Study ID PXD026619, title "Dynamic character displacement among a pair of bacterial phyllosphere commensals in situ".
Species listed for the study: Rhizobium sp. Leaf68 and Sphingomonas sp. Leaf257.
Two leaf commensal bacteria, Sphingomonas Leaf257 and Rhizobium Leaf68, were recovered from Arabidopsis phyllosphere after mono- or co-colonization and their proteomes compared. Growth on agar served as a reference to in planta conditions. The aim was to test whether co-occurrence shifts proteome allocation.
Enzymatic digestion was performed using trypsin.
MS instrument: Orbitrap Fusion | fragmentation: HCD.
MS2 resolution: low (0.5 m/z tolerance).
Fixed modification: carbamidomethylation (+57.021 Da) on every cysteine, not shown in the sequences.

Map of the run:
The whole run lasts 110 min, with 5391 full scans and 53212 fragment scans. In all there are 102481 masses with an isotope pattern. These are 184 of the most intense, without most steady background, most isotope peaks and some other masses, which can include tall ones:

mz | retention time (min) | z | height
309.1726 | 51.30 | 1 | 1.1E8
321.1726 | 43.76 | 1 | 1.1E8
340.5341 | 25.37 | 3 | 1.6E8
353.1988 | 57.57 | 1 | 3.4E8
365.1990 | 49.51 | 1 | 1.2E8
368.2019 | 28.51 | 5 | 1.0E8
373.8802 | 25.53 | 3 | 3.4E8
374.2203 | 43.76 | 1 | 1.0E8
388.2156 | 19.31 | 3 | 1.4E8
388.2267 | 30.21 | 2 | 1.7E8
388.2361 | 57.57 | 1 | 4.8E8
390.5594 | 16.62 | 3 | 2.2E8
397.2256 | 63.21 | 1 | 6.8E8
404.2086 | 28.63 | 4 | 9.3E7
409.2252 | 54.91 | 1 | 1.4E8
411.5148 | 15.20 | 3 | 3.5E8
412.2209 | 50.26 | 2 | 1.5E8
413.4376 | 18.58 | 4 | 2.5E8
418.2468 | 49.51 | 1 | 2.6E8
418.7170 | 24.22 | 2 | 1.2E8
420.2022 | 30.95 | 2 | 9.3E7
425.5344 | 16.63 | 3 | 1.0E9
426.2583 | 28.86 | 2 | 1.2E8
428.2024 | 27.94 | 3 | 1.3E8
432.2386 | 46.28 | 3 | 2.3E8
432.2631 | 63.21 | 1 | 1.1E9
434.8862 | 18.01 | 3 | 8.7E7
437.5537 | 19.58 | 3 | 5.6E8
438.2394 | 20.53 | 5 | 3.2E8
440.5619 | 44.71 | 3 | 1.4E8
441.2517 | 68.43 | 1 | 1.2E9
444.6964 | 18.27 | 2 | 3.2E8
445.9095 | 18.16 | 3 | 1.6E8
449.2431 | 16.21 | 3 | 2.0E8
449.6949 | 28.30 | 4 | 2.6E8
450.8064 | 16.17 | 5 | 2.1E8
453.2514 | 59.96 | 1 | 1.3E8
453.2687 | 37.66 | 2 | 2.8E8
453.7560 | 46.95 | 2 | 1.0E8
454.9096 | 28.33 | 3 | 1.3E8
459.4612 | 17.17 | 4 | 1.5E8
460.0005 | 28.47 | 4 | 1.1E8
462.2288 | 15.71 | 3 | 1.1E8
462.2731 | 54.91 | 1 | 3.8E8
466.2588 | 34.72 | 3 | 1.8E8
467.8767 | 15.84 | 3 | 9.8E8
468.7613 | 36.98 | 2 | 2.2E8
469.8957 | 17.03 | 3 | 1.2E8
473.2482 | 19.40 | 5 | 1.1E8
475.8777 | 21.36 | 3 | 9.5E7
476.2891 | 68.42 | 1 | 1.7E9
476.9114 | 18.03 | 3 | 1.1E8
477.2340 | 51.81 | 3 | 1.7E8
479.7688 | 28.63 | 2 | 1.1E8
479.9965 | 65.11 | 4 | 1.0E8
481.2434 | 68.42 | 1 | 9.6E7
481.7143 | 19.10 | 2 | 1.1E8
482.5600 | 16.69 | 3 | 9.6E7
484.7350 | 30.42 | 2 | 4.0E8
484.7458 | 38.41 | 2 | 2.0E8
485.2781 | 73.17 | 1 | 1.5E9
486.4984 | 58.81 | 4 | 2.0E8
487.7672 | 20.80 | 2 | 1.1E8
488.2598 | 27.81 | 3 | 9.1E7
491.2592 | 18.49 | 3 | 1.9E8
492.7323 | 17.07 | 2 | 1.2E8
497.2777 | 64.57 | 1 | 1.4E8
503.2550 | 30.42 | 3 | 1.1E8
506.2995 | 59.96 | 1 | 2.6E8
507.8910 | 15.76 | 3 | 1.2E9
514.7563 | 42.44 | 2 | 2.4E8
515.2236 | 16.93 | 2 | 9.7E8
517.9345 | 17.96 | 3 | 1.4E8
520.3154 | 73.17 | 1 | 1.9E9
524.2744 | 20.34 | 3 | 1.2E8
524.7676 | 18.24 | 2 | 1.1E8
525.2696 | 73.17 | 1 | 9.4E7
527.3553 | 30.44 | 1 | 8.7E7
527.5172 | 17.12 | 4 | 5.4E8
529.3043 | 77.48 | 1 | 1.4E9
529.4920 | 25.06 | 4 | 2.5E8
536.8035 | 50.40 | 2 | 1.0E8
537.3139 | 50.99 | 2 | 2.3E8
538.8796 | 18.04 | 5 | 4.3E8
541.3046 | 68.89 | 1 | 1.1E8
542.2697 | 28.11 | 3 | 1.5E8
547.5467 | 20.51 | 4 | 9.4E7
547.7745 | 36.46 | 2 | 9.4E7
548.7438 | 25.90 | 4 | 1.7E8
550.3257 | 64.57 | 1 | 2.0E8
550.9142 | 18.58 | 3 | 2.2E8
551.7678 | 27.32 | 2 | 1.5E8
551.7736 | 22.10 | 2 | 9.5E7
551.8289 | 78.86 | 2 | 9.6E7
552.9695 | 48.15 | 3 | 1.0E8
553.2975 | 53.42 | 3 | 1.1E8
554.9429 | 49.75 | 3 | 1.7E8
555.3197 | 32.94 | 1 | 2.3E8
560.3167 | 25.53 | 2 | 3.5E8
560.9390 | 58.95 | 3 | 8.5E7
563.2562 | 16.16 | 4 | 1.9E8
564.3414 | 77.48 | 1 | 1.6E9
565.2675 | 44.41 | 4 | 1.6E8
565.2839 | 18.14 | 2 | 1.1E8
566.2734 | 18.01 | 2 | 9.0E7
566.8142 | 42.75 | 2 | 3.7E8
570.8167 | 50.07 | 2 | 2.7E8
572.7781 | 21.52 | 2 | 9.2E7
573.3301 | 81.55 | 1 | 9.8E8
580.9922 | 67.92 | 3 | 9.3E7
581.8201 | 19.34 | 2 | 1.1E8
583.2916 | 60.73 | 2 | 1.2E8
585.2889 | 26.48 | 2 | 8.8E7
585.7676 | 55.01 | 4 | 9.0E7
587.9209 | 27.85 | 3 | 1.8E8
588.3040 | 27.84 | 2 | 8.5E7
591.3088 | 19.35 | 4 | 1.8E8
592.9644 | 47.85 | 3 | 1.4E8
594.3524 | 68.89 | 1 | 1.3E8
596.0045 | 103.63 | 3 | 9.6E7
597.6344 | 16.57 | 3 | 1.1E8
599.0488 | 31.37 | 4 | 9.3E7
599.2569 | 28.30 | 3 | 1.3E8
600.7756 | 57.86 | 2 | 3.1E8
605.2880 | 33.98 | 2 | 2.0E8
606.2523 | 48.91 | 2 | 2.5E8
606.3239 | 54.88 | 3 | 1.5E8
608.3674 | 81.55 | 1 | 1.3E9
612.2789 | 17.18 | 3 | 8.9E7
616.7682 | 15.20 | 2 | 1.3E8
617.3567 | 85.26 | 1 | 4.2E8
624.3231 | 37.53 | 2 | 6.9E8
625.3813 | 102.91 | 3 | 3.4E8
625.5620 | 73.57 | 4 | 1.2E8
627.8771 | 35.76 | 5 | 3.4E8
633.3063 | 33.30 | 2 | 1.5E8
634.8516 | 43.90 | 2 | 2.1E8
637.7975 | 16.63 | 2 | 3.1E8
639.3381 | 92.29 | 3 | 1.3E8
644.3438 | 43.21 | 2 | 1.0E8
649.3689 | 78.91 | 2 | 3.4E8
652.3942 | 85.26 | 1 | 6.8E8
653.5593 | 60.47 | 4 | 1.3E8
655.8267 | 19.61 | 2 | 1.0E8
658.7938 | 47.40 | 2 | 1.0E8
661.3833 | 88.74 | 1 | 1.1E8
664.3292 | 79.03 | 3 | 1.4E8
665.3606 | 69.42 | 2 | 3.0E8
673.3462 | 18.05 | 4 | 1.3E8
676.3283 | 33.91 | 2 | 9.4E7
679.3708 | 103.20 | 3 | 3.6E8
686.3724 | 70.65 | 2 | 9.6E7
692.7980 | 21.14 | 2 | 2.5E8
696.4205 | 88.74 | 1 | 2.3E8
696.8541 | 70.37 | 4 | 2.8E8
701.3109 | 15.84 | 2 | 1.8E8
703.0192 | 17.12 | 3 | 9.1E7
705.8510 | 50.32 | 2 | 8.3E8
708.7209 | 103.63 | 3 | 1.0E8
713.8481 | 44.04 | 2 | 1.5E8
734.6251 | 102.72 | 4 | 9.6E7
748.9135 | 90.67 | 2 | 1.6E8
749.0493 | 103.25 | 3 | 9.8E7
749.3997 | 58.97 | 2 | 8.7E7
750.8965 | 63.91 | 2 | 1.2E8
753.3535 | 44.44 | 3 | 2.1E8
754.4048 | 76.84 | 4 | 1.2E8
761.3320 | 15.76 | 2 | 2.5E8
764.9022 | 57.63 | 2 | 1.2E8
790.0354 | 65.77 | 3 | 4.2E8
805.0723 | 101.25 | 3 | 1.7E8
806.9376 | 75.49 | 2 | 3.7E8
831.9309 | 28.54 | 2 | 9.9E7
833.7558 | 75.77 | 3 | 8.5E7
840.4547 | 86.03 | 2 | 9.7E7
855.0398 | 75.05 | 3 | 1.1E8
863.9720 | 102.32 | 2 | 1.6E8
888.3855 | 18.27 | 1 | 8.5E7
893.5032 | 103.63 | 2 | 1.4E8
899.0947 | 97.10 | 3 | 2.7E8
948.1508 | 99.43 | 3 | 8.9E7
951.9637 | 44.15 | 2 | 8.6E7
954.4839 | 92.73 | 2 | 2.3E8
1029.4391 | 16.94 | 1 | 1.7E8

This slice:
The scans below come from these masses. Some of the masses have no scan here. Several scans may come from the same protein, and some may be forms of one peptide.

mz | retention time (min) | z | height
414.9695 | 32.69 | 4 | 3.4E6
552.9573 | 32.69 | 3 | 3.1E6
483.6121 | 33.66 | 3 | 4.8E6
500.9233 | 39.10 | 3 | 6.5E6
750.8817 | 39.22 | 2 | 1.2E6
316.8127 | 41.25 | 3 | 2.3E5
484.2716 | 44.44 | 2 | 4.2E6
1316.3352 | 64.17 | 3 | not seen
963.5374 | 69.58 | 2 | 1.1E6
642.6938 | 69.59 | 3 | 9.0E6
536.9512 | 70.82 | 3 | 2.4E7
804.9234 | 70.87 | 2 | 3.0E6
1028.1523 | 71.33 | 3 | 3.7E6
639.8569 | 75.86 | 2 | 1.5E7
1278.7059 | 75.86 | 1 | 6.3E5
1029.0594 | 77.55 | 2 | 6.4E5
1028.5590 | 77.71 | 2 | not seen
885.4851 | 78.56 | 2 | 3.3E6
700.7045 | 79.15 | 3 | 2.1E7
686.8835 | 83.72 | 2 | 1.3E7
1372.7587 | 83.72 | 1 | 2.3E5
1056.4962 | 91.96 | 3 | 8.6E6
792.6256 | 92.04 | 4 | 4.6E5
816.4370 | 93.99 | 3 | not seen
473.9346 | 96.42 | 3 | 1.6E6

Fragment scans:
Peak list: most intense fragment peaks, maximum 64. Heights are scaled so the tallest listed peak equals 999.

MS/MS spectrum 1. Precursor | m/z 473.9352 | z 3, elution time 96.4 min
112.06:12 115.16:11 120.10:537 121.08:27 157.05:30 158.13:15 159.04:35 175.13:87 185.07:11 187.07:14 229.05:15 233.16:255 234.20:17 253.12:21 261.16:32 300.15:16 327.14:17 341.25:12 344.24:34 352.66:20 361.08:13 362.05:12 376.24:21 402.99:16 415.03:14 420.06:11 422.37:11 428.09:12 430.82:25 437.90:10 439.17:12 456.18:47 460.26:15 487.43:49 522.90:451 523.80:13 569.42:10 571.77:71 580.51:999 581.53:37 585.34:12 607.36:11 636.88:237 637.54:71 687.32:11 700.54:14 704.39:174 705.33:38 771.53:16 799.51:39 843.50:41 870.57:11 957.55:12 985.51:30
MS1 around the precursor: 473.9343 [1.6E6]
Putative IDs: {"FLDAIRPFVWR": 0.99}
What each peak is: y1 (175.13), y5 (704.39), y6++ (430.82), y7++ (487.43), y8++ (522.90), y9++ (580.51), y10++ (636.88), b2 (261.16), b3 (376.24), y1-H2O (157.05), y6-NH3 (843.50), a2 (233.16), Imm-F (120.10), Imm-W (159.04), y5 13C (705.33)

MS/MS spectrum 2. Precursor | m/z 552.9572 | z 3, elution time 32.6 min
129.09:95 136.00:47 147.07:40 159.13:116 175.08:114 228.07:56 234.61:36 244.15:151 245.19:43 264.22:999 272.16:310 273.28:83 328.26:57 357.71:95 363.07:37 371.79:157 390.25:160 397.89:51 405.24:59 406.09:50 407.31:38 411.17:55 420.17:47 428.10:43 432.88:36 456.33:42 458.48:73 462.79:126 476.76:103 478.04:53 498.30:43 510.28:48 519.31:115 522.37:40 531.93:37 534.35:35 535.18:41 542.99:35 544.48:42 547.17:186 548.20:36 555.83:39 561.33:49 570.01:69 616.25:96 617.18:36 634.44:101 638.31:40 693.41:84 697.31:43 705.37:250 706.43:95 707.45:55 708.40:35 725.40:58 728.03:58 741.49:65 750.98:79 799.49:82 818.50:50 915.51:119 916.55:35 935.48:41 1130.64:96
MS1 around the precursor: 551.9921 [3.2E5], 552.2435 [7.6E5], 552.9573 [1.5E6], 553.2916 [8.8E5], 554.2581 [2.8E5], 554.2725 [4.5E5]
Putative IDs: {"RRVDQSPIWEGSAR": 0.99}
What each peak is: y1 (175.08), y4 (390.25), y5 (519.31), y6 (705.37), y7 (818.50), y8 (915.51), y8++ (458.48), y10 (1130.64), y13++ (750.98), b4++ (264.22), b5++ (328.26), b6++ (371.79), b7++ (420.17), b8++ (476.76), b9++ (570.01), b10++ (634.44), b4-NH3 (510.28), b6-NH3 (725.40), a1 (129.09), parent-H2O+++ (547.17), Imm-W (159.13), y8 13C (916.55)

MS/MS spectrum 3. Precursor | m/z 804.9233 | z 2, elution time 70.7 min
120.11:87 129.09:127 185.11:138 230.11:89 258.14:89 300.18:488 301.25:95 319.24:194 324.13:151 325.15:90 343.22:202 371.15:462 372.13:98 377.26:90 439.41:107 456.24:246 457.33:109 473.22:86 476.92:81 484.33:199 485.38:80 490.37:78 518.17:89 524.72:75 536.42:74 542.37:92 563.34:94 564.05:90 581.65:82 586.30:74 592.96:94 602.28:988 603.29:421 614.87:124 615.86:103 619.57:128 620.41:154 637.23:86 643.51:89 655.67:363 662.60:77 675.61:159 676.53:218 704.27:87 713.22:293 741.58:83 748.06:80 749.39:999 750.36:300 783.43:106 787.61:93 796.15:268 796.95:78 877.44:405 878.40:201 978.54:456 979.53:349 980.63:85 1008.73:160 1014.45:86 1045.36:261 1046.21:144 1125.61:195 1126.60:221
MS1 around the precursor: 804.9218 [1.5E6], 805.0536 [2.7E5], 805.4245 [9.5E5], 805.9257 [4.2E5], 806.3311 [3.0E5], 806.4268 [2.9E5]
Putative IDs: {"LADALFTKFPGESGR": 0.99}
What each peak is: y3 (319.24), y6 (602.28), y7 (749.39), y8 (877.44), y8++ (439.41), y9 (978.54), y10 (1125.61), y10++ (563.34), y12++ (655.67), b2 (185.11), b3 (300.18), b4 (371.15), b5 (484.33), a4 (343.22), a5 (456.24), parent-H2O++ (796.15), Imm-F (120.11), b4 13C (372.13), b5 13C (485.38), y6 13C (603.29), y7 13C (750.36), y8 13C (878.40), y9 13C (979.53)

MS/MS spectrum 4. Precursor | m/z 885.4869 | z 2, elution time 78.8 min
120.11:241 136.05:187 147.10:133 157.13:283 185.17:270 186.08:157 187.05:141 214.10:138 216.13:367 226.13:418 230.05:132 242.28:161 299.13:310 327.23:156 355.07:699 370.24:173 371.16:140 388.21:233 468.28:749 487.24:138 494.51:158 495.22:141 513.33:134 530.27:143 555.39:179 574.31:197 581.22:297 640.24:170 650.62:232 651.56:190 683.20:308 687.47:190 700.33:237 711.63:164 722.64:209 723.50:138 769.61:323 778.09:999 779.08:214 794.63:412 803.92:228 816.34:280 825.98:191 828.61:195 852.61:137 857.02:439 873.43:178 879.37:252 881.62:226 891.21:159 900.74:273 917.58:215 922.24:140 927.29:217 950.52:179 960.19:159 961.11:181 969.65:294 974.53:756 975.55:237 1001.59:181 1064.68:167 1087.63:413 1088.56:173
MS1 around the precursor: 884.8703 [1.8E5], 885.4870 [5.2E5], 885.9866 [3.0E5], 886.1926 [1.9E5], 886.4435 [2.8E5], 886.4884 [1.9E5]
Putative IDs: {"SQPQEIIGTELSVQIK": 0.99}
What each peak is: y1 (147.10), y3 (388.21), y4 (487.24), y5 (574.31), y6 (687.47), y7 (816.34), y8 (917.58), y9 (974.53), y10 (1087.63), y14++ (778.09), b2 (216.13), b6 (683.20), y3-H2O (370.24), y9 13C (975.55), y10 13C (1088.56)

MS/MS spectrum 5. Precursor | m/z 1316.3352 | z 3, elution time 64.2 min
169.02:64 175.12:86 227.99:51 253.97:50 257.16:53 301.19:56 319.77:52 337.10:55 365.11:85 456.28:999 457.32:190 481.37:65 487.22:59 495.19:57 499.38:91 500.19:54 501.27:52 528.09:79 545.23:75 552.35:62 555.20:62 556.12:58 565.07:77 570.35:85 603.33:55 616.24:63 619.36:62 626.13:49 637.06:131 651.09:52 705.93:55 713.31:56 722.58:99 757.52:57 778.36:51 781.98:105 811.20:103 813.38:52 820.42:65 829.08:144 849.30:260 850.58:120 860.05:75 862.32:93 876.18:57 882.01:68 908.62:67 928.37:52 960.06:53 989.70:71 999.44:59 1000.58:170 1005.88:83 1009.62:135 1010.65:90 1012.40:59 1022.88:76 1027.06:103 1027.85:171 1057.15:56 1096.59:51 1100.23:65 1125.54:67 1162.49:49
Putative IDs: none found

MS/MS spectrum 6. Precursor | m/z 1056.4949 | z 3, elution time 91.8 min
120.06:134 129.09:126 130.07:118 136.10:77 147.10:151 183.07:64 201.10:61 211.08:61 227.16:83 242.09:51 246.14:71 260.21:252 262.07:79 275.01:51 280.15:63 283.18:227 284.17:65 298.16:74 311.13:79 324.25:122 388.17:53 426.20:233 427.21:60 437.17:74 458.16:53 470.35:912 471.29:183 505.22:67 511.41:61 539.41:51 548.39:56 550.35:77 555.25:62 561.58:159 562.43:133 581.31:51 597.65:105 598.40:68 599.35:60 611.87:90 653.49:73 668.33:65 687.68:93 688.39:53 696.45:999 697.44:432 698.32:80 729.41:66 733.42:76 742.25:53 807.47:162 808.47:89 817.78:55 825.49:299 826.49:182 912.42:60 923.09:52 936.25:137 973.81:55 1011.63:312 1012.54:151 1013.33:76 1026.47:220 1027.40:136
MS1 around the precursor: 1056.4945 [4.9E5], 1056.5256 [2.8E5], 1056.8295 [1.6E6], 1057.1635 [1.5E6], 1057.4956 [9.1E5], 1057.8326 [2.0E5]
Putative IDs: {"FYDLEKDDPVTCINCGTQWEPEPILK": 0.99}
What each peak is: y1 (147.10), y2 (260.21), y4 (470.35), y6 (696.45), y7 (825.49), y8 (1011.63), y12++ (729.41), y15++ (923.09), b2 (311.13), b3 (426.20), b4 (539.41), b5 (668.33), b8 (1026.47), b10++ (611.87), b15++ (936.25), y1-H2O (129.09), y5-H2O (581.31), y7-H2O (807.47), a2 (283.18), Imm-F (120.06), Imm-Y (136.10), b3 13C (427.21), y4 13C (471.29), y6 13C (697.44), y7 13C (826.49), y8 13C (1012.54), b8 13C (1027.40)

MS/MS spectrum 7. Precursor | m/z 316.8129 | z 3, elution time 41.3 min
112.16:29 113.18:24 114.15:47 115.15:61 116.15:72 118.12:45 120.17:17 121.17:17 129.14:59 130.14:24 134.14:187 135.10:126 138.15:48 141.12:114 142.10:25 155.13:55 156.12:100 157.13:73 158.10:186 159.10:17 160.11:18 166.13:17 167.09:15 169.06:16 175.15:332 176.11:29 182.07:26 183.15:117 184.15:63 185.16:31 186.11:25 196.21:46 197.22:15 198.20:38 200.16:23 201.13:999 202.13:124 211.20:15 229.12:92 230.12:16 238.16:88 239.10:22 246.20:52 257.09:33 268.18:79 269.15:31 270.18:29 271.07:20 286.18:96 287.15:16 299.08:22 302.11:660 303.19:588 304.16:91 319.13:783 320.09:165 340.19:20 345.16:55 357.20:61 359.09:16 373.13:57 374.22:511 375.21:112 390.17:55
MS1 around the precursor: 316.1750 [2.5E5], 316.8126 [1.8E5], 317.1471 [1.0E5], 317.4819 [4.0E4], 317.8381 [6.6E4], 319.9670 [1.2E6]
Putative IDs: no reliable match

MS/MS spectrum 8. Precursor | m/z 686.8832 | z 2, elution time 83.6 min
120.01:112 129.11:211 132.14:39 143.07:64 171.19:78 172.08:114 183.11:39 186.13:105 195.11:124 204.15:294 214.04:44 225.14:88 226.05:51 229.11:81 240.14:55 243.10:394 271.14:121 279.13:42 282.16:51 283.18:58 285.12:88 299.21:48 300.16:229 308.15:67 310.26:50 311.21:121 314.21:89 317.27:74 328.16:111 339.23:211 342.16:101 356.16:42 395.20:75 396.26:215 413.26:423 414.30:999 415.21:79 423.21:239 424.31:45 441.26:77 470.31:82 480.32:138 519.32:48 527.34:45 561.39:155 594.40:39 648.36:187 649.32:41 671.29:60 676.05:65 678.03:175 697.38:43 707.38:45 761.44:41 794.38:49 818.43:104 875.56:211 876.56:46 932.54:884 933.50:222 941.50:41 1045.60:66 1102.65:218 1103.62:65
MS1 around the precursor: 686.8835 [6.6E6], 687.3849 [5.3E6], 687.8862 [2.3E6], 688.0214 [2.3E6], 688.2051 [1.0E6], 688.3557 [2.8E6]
Putative IDs: {"GGGVGLGGGLSFPIGK": 0.99}
What each peak is: y2 (204.15), y3 (317.27), y4 (414.30), y5 (561.39), y6 (648.36), y7 (761.44), y8 (818.43), y9 (875.56), y10 (932.54), y11 (1045.60), y12 (1102.65), b3 (172.08), b4 (271.14), b5 (328.16), b6 (441.26), y1-H2O (129.11), y2-H2O (186.13), y3-H2O (299.21), y4-H2O (396.26), b5-H2O (310.26), b6-H2O (423.21), b7-H2O (480.32), b9-H2O (594.40), b10-H2O (707.38), b11-H2O (794.38), b12-H2O (941.50), a4 (243.10), a6 (413.26), a7 (470.31), a8 (527.34), a10 (697.38), a5 or y3-NH3 (300.16), parent-H2O++ (678.03), Imm-F (120.01), y4 13C (415.21), b6-H2O 13C (424.31), y6 13C (649.32), y9 13C (876.56), y10 13C (933.50), y12 13C (1103.62)

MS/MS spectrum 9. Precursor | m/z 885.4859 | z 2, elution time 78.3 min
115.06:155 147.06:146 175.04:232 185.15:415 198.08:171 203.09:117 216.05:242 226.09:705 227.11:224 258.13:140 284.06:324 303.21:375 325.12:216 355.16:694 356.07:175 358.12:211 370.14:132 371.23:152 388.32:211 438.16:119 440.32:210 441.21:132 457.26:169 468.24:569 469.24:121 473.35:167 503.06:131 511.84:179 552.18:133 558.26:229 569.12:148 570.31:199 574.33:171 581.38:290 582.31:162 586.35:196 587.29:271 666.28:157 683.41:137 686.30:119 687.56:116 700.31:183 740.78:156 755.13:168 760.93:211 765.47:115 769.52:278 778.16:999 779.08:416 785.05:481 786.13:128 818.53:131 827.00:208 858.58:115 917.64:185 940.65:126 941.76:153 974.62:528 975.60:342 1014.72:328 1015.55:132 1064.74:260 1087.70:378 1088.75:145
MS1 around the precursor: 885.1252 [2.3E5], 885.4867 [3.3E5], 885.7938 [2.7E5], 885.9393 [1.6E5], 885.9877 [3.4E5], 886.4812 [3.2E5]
The same precursor as scan 4. The peaks in common include scan 4's y1, y3, y5, y6, y8, y9, y10 and y14++.
Putative IDs: {"SQPQEIIGTELSVQIK": 0.99}
What each peak is: y1 (147.06), y3 (388.32), y5 (574.33), y6 (687.56), y8 (917.64), y9 (974.62), y10 (1087.70), y14++ (778.16), b2 (216.05), b5 (570.31), b6 (683.41), y3-NH3 (371.23), b2-H2O (198.08), b5-H2O (552.18), b6-NH3 (666.28), y9 13C (975.60), y10 13C (1088.75)

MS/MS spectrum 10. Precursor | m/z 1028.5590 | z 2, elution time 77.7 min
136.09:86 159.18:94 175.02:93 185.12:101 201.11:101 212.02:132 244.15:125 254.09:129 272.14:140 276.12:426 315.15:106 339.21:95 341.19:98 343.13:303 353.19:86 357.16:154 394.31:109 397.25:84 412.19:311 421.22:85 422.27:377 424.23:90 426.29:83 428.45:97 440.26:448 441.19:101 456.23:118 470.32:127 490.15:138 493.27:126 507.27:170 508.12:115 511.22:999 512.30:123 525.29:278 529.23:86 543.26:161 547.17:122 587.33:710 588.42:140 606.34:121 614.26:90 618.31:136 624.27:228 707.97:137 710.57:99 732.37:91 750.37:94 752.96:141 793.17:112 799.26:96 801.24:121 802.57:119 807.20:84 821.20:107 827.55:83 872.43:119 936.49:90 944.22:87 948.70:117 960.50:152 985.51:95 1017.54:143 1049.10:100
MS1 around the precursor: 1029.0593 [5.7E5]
Putative IDs: {"VTAALSVPTQAGPLYPVDTR": 0.99}
What each peak is: y1 (175.02), y2 (276.12), y4 (490.15), y5 (587.33), y6 (750.37), y8 (960.50), y9 (1017.54), y13++ (707.97), b2 (201.11), b3 (272.14), b4 (343.13), b5 (456.23), b6 (543.26), y6-H2O (732.37), b3-H2O (254.09), b6-H2O (525.29), b7-H2O (624.27), a3 (244.15), a4 (315.15), Imm-Y (136.09), y5 13C (588.42)

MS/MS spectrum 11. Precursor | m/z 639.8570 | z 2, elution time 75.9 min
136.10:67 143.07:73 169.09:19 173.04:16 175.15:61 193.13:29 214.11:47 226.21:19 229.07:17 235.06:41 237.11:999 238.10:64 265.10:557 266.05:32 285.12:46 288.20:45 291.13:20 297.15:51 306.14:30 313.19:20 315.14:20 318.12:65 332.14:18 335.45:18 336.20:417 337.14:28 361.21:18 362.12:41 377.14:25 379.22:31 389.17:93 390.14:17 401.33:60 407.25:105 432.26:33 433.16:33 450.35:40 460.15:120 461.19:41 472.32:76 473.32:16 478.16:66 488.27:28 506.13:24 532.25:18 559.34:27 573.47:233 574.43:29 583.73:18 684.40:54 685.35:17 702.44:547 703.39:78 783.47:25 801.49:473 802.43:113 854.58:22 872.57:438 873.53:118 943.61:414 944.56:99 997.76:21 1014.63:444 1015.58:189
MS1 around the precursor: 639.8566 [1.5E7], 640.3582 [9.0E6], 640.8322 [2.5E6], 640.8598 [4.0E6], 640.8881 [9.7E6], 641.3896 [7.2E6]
Putative IDs: {"TYAAAVETALLR": 0.99}
What each peak is: y1 (175.15), y2 (288.20), y3 (401.33), y4 (472.32), y5 (573.47), y6 (702.44), y7 (801.49), y8 (872.57), y9 (943.61), y10 (1014.63), b2 (265.10), b3 (336.20), b4 (407.25), b5 (478.16), y6-H2O (684.40), y7-H2O (783.47), y8-H2O (854.58), b3-H2O (318.12), b4-H2O (389.17), b5-H2O (460.15), b6-H2O (559.34), a2 (237.11), a4 (379.22), a5 (450.35), Imm-Y (136.10), b4-H2O 13C (390.14), y4 13C (473.32), y5 13C (574.43), y6 13C (703.39), y7 13C (802.43), y8 13C (873.53), y9 13C (944.56), y10 13C (1015.58)

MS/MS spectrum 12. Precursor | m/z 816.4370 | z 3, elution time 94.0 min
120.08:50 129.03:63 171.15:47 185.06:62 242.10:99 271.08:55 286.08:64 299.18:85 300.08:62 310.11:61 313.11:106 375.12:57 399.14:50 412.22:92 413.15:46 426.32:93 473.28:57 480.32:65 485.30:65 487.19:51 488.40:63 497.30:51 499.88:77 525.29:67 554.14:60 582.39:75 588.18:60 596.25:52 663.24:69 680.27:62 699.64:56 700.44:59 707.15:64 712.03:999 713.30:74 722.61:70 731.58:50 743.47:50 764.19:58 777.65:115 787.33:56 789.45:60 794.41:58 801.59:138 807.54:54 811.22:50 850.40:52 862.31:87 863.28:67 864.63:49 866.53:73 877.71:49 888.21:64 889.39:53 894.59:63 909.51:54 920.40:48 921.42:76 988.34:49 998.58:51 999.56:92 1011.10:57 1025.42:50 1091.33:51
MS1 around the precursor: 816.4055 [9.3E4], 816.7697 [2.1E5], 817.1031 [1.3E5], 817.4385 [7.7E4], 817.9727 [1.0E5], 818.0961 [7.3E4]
Putative IDs: {"AIGALVAQGLMPPSMAQAHDVLTR": 0.98}
What each peak is: y4 (488.40), y12++ (663.24), y13++ (712.03), y14++ (777.65), y16++ (862.31), b2 (185.06), b3 (242.10), b4 (313.11), b5 (426.32), b6 (525.29), b7 (596.25), b7++ (299.18), b10 (894.59), y7-NH3 (794.41), y8-H2O (921.42)

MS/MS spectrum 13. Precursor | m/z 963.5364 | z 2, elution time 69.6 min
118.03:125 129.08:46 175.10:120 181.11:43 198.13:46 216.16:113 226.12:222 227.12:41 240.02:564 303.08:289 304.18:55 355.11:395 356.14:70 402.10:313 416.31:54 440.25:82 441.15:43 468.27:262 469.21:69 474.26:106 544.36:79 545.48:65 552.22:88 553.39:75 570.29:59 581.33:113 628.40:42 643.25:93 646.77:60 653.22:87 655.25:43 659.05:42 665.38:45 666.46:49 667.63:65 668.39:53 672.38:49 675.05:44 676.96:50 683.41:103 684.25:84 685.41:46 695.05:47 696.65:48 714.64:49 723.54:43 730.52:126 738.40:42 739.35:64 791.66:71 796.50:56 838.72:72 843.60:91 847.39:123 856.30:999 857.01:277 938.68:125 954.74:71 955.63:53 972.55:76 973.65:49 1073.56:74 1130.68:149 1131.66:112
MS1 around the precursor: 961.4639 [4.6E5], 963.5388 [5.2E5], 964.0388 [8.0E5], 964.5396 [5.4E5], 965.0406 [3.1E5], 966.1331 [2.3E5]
Compared with scan 4, the neutral mass is about 156.10 Da heavier. Shared peaks include that scan's b2 and b6. Moved by the same mass: scan 4's y1 to 303.08 (y2 here), y3 to 544.36 (y4 here), y5 to 730.52 (y6 here), y6 to 843.60 (y7 here), y7 to 972.55 (y8 here).
Putative IDs: {"SQPQEIIGTELSVQIKR": 0.99}
What each peak is: y1 (175.10), y2 (303.08), y3 (416.31), y4 (544.36), y6 (730.52), y7 (843.60), y8 (972.55), y10 (1130.68), y15++ (856.30), b2 (216.16), b5 (570.29), b6 (683.41), b7 (796.50), b2-H2O (198.13), b5-H2O (552.22), b6-H2O (665.38), b6-NH3 (666.46), y8 13C (973.65), y10 13C (1131.66)

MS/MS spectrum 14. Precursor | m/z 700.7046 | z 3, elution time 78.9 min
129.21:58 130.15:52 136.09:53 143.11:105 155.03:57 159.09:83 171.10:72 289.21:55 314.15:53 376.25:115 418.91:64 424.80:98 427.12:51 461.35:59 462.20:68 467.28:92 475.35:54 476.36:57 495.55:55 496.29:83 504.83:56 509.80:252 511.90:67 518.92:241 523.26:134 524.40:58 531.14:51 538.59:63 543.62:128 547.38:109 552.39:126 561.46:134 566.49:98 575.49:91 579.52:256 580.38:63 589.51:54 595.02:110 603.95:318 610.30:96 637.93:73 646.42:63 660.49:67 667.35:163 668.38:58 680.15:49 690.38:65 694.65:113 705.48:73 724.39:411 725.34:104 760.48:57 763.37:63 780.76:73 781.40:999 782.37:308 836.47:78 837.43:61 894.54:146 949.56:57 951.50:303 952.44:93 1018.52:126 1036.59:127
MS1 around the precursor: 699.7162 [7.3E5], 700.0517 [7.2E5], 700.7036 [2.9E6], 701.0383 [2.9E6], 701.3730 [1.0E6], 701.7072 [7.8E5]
Putative IDs: {"LGPPRPSPFSIGLGGGSFSGGR": 0.99}
What each peak is: y3 (289.21), y4 (376.25), y5 (523.26), y6 (610.30), y7 (667.35), y8 (724.39), y9 (781.40), y10 (894.54), y11 (951.50), y11++ (476.36), y18+++ (579.52), b2 (171.10), b7 (705.48), b9 (949.56), b9++ (475.35), b10 (1036.59), b10++ (518.92), b11++ (575.49), b12++ (603.95), b13++ (660.49), y9-H2O (763.37), y11-H2O++ (467.28), b10-H2O (1018.52), b11-H2O++ (566.49), b12-H2O++ (595.02), a2 (143.11), y5 13C (524.40), y7 13C (668.38), y8 13C (725.34), y9 13C (782.37), y11 13C (952.44)

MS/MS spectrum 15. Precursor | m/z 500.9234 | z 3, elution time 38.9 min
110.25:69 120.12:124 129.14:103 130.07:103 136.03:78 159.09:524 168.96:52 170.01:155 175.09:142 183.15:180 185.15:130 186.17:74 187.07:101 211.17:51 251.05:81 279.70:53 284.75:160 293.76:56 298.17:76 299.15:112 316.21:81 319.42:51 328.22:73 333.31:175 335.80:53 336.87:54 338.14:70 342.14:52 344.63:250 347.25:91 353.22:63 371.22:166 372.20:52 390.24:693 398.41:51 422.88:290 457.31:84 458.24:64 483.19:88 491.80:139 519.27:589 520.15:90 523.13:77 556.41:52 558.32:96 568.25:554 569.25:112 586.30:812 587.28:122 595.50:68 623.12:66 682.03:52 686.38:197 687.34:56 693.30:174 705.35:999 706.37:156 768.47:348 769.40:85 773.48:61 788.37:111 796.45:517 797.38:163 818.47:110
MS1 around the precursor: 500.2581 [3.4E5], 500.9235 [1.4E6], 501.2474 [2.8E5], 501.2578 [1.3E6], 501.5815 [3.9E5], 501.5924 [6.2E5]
Against scan 2, the neutral mass is about 156.10 Da lighter. Recurring here: scan 2's y1, y4, y5, y6 and y7. Moved by the same mass, divided by the ion's charge: scan 2's b6++ to 293.76 (b5++ here), b7++ to 342.14 (b6++ here), b9++ to 491.80 (b8++ here), b10++ to 556.41 (b9++ here).
Putative IDs: {"RVDQSPIWEGSAR": 0.99}
What each peak is: y1 (175.09), y4 (390.24), y5 (519.27), y6 (705.35), y7 (818.47), b3 (371.22), b5 (586.30), b5++ (293.76), b6++ (342.14), b7 (796.45), b8++ (491.80), b9++ (556.41), y3-NH3 (316.21), b5-H2O (568.25), a1 (129.14), a5 (558.32), y3 or b6-H2O++ (333.31), Imm-W (159.09), y5 13C (520.15), b5 13C (587.28), y6 13C (706.37), b7 13C (797.38)

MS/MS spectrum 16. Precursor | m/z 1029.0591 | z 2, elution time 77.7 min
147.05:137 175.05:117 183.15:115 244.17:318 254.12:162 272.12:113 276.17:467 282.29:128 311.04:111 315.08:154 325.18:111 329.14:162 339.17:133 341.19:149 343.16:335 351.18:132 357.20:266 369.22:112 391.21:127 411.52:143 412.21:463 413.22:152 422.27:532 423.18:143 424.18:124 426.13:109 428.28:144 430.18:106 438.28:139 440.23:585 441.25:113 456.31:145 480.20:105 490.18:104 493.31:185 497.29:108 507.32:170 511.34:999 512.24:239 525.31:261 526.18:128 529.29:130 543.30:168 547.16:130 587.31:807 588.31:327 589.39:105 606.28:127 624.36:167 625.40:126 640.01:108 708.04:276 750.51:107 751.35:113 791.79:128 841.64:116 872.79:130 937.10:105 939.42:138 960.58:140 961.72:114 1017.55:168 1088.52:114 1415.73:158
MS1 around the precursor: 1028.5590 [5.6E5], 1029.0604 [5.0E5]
Putative IDs: {"VTAALSVPTQAGPLYPVDTR with an M+1 precursor": 0.99}
What each peak is: y1 (175.05), y2 (276.17), y3 (391.21), y4 (490.18), y5 (587.31), y6 (750.51), y8 (960.58), y9 (1017.55), y10 (1088.52), y13++ (708.04), b3 (272.12), b4 (343.16), b5 (456.31), b6 (543.30), b2-H2O (183.15), b3-H2O (254.12), b4-H2O (325.18), b5-H2O (438.28), b6-H2O (525.31), b7-H2O (624.36), a3 (244.17), a5 (428.28), y5 13C (588.31)

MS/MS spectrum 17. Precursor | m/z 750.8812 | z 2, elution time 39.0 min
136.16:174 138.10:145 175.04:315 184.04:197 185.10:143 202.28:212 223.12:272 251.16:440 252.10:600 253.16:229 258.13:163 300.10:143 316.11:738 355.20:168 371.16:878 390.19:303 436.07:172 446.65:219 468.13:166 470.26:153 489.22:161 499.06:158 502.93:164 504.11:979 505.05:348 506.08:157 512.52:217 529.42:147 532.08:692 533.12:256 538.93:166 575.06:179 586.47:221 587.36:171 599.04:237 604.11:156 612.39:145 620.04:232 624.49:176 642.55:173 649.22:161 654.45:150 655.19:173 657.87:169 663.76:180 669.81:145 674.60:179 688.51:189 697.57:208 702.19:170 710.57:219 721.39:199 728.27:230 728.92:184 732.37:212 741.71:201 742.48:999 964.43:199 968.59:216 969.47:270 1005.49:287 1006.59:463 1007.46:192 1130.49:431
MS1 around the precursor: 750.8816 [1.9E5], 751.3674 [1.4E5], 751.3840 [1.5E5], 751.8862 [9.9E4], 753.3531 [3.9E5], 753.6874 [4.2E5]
The same neutral mass as scan 15, at another charge and at about the same time. The peaks in common include that scan's b3, y1 and y4.
Putative IDs: {"RVDQSPIWEGSAR": 0.90}
What each peak is: y1 (175.04), y4 (390.19), y10 (1130.49), b3 (371.16), y3-NH3 (316.11), b8-H2O (964.43), b12++ or y12-H2O++ (663.76), parent-H2O++ (741.71)

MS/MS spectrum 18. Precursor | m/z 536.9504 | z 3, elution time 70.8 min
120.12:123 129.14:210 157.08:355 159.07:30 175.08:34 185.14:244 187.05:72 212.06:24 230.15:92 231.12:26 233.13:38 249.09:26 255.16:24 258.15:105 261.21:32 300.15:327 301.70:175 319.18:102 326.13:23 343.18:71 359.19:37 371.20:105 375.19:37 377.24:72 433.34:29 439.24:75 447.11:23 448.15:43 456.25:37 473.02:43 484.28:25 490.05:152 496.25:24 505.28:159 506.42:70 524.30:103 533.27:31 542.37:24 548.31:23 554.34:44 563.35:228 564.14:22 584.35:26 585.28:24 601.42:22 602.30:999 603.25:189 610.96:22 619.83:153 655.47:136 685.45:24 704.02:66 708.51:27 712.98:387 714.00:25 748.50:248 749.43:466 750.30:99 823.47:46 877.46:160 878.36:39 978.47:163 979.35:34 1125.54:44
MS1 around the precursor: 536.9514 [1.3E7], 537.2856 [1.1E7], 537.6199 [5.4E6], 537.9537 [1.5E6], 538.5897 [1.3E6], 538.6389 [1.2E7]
The same neutral mass as scan 3, in a different charge state and at about the same time. Shared peaks include scan 3's y6, y7, y8, y8++, y9, y10, y10++ and y12++.
Putative IDs: {"LADALFTKFPGESGR": 0.99}
What each peak is: y1 (175.08), y3 (319.18), y4 (448.15), y5 (505.28), y6 (602.30), y6++ (301.70), y7 (749.43), y7++ (375.19), y8 (877.46), y8++ (439.24), y9 (978.47), y9++ (490.05), y10 (1125.54), y10++ (563.35), y11++ (619.83), y12++ (655.47), y13++ (712.98), y14++ (748.50), b2 (185.14), b3 (300.15), b4 (371.20), b5 (484.28), y6-H2O (584.35), y10-H2O++ (554.34), a4 (343.18), a5 (456.25), y1-H2O or a2 (157.08), Imm-F (120.12), y5 13C (506.42), y6 13C (603.25), y7 13C (750.30), y8 13C (878.36), y9 13C (979.35)

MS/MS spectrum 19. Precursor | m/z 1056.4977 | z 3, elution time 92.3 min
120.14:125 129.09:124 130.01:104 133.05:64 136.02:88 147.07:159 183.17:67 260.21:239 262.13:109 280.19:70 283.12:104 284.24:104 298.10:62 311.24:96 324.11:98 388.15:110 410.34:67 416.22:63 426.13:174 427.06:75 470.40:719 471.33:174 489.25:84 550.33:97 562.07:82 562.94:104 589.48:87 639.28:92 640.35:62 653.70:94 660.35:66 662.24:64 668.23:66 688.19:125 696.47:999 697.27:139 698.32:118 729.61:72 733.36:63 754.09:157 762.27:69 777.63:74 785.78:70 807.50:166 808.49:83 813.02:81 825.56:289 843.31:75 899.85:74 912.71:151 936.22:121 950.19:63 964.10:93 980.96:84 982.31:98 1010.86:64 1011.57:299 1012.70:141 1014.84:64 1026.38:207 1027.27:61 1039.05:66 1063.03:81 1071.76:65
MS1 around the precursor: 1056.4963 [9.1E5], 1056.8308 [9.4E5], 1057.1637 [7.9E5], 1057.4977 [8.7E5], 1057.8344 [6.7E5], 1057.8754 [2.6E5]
Same precursor as scan 6 and at about the same time. The peaks in common include that scan's b15++, y1, y2, y4, y6, y7, y8 and y12++.
Putative IDs: {"FYDLEKDDPVTCINCGTQWEPEPILK": 0.99}
What each peak is: y1 (147.07), y2 (260.21), y4 (470.40), y6 (696.47), y7 (825.56), y8 (1011.57), y12++ (729.61), y18++ (1071.76), b2 (311.24), b3 (426.13), b5 (668.23), b8 (1026.38), b11++ (662.24), b15++ (936.22), y1-H2O (129.09), y7-H2O (807.50), a2 (283.12), Imm-F (120.14), Imm-Y (136.02), y4 13C (471.33), y6 13C (697.27), y8 13C (1012.70), b8 13C (1027.27)

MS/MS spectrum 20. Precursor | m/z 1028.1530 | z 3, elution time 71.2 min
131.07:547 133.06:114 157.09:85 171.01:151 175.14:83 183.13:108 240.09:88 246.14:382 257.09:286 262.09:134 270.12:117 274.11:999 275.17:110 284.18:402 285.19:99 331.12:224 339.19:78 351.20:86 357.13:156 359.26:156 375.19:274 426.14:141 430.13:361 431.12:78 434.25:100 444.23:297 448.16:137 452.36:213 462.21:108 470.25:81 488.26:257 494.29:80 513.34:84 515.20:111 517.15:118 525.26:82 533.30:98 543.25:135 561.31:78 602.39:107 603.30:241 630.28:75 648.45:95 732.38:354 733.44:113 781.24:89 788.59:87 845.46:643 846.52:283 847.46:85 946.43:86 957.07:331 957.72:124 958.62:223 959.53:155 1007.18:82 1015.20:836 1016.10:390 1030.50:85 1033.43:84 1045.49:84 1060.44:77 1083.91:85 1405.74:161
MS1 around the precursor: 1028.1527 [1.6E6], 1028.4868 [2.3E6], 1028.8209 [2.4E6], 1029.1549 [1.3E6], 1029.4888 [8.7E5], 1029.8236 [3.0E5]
Putative IDs: {"ICTSVSPATHPPCNAVNSCAIIEDEIAR": 0.99}
What each peak is: y1 (175.14), y2 (246.14), y3 (359.26), y4 (488.26), y5 (603.30), y6 (732.38), y7 (845.46), y8 (958.62), y14++ (781.24), y18++ (1015.20), y19++ (1083.91), b2 (274.11), b3 (375.19), b4 (462.21), b5 (561.31), b6 (648.45), y1-H2O (157.09), y4-H2O (470.25), b3-H2O (357.13), b4-H2O (444.23), b5-H2O (543.25), b6-H2O (630.28), b15-H2O++ (788.59), a4 (434.25), a5 (533.30), y6 13C (733.44), y7 13C (846.52), y8 13C (959.53)

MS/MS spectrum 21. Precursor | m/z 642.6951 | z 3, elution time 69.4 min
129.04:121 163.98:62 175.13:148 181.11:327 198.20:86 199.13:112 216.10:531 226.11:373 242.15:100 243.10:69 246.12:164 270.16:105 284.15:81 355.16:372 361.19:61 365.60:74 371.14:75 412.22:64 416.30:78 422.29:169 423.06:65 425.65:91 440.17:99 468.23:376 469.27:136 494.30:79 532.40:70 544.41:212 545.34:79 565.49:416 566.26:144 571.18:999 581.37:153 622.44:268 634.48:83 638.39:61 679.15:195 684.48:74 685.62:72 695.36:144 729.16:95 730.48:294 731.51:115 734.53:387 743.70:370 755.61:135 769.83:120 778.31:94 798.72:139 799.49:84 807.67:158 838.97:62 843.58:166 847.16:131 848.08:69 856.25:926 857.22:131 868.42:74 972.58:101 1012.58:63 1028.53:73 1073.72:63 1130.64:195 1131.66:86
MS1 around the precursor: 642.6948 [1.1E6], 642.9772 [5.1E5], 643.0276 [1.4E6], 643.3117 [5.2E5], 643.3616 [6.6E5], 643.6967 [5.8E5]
The same neutral mass as scan 13, in a different charge state and at about the same time. The peaks in common include scan 13's y1, y3, y4, y6, y7, y8, y10 and y15++.
Putative IDs: {"SQPQEIIGTELSVQIKR": 0.99}
What each peak is: y1 (175.13), y3 (416.30), y4 (544.41), y6 (730.48), y7 (843.58), y7++ (422.29), y8 (972.58), y9 (1073.72), y10 (1130.64), y11++ (622.44), y12++ (679.15), y13++ (743.70), y14++ (807.67), y15++ (856.25), y15+++ (571.18), b2 (216.10), y13-H2O++ (734.53), y15-H2O++ (847.16), b2-H2O (198.20), b2-NH3 (199.13), y4 13C (545.34), y6 13C (731.51), y10 13C (1131.66)

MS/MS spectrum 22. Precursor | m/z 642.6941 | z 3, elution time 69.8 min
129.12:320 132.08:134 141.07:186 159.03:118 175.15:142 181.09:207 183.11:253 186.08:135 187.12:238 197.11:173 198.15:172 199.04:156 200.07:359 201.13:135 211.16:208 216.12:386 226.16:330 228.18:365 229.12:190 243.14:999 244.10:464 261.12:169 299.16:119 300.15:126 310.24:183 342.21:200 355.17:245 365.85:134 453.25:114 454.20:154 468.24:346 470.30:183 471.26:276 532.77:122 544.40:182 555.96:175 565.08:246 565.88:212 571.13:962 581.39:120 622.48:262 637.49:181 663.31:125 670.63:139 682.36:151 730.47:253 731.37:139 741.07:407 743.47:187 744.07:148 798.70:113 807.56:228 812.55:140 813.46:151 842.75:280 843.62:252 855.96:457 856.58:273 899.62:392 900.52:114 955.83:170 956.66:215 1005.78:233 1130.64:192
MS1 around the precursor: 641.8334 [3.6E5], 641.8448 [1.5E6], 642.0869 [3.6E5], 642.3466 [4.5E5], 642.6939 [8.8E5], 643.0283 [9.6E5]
Same neutral mass as scan 13, in a different charge state and at about the same time. Recurring here: that scan's b2, y1, y4, y6, y10 and y15++.
Putative IDs: {"SQPQEIIGTELSVQIKR": 0.99}
What each peak is: y1 (175.15), y4 (544.40), y6 (730.47), y6++ (365.85), y10 (1130.64), y11++ (622.48), y12+++ (453.25), y13++ (743.47), y14++ (807.56), y15++ (855.96), y15+++ (571.13), b2 (216.12), b15++ (812.55), y6 13C (731.37)

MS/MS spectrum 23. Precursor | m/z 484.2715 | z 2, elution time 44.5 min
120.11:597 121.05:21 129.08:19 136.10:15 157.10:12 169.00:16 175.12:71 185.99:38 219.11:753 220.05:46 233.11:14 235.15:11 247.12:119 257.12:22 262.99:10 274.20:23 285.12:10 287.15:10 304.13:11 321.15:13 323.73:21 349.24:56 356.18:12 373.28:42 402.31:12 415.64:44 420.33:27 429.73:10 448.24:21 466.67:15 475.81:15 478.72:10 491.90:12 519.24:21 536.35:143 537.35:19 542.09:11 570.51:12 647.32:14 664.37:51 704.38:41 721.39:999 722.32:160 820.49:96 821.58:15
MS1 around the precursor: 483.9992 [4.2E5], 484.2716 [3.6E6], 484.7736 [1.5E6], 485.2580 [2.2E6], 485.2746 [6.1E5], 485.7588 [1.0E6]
Putative IDs: {"FVGQYVVR": 0.99}
What each peak is: y1 (175.12), y2 (274.20), y3 (373.28), y4 (536.35), y5 (664.37), y6 (721.39), y7 (820.49), b2 (247.12), y2-NH3 (257.12), y4-NH3 (519.24), y6-NH3 (704.38), a2 (219.11), y4 13C (537.35), y6 13C (722.32), y7 13C (821.58)

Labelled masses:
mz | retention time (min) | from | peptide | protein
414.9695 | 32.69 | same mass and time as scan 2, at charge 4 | RRVDQSPIWEGSAR | a variant or close relative of DUF4136 domain-containing protein (A0ABU5LU86)
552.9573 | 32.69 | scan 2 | RRVDQSPIWEGSAR | a variant or close relative of DUF4136 domain-containing protein (A0ABU5LU86)
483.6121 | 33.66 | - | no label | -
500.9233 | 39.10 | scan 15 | RVDQSPIWEGSAR | a variant or close relative of DUF4136 domain-containing protein (A0ABU5LU86)
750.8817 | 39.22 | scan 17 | RVDQSPIWEGSAR | a variant or close relative of DUF4136 domain-containing protein (A0ABU5LU86)
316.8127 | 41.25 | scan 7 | no label | -
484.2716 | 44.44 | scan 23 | FVGQYVVR | Lipoprotein (A0ABU5LR81)
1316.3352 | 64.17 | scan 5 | no label | -
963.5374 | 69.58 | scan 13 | SQPQEIIGTELSVQIKR | DUF4136 domain-containing protein (A0ABU5LU86)
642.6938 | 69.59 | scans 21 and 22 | SQPQEIIGTELSVQIKR | DUF4136 domain-containing protein (A0ABU5LU86)
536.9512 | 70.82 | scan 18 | LADALFTKFPGESGR | DUF4136 domain-containing protein (A0ABU5LU86)
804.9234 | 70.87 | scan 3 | LADALFTKFPGESGR | DUF4136 domain-containing protein (A0ABU5LU86)
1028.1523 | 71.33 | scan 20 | ICTSVSPATHPPCNAVNSCAIIEDEIAR | Lipoprotein (A0ABU5LR81)
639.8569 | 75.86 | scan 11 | TYAAAVETALLR | DUF4136 domain-containing protein (A0ABU5LU86)
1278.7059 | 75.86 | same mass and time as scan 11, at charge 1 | TYAAAVETALLR | DUF4136 domain-containing protein (A0ABU5LU86)
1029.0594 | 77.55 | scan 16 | VTAALSVPTQAGPLYPVDTR with an M+1 precursor | Bifunctional [glutamine synthetase] adenylyltransferase/[glutamine synthetase]-adenylyl-L-tyrosine phosphorylase (A0ABU5LRT2)
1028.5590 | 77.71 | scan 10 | VTAALSVPTQAGPLYPVDTR | Bifunctional [glutamine synthetase] adenylyltransferase/[glutamine synthetase]-adenylyl-L-tyrosine phosphorylase (A0ABU5LRT2)
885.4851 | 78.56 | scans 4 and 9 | SQPQEIIGTELSVQIK | DUF4136 domain-containing protein (A0ABU5LU86)
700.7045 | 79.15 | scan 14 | LGPPRPSPFSIGLGGGSFSGGR | DUF4136 domain-containing protein (A0ABU5LU86)
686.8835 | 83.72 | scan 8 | GGGVGLGGGLSFPIGK | DUF4136 domain-containing protein (A0ABU5LU86)
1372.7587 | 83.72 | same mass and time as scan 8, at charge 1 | GGGVGLGGGLSFPIGK | DUF4136 domain-containing protein (A0ABU5LU86)
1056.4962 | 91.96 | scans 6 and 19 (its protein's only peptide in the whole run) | FYDLEKDDPVTCINCGTQWEPEPILK | TIGR02300 family protein (A0A147HS69) (rests on one peptide)
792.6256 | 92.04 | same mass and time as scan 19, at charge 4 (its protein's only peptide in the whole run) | FYDLEKDDPVTCINCGTQWEPEPILK | TIGR02300 family protein (A0A147HS69) (rests on one peptide)
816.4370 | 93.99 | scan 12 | AIGALVAQGLMPPSMAQAHDVLTR | Bifunctional [glutamine synthetase] adenylyltransferase/[glutamine synthetase]-adenylyl-L-tyrosine phosphorylase (A0ABU5LRT2)
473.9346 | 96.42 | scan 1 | FLDAIRPFVWR | Bifunctional [glutamine synthetase] adenylyltransferase/[glutamine synthetase]-adenylyl-L-tyrosine phosphorylase (A0ABU5LRT2)

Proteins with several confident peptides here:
- Scans 1, 10, 12 and 16: 3 peptides of Bifunctional [glutamine synthetase] adenylyltransferase/[glutamine synthetase]-adenylyl-L-tyrosine phosphorylase (N4G62_11465, A0ABU5LRT2, Sphingomonas sanguinis). These scans cover residues 232-242, 670-689 and 810-833 of its 891 residues.
- Scans 2, 3, 4, 8, 9, 11, 13, 14, 15, 17, 18, 21 and 22: 8 peptides of DUF4136 domain-containing protein (N4G62_14685, A0ABU5LU86, Sphingomonas sanguinis) or of its close relatives.
- Scans 20 and 23: 2 peptides of Lipoprotein (N4G62_10440, A0ABU5LR81, Sphingomonas sanguinis). These scans cover residues 75-102 and 210-217 of its 244 residues.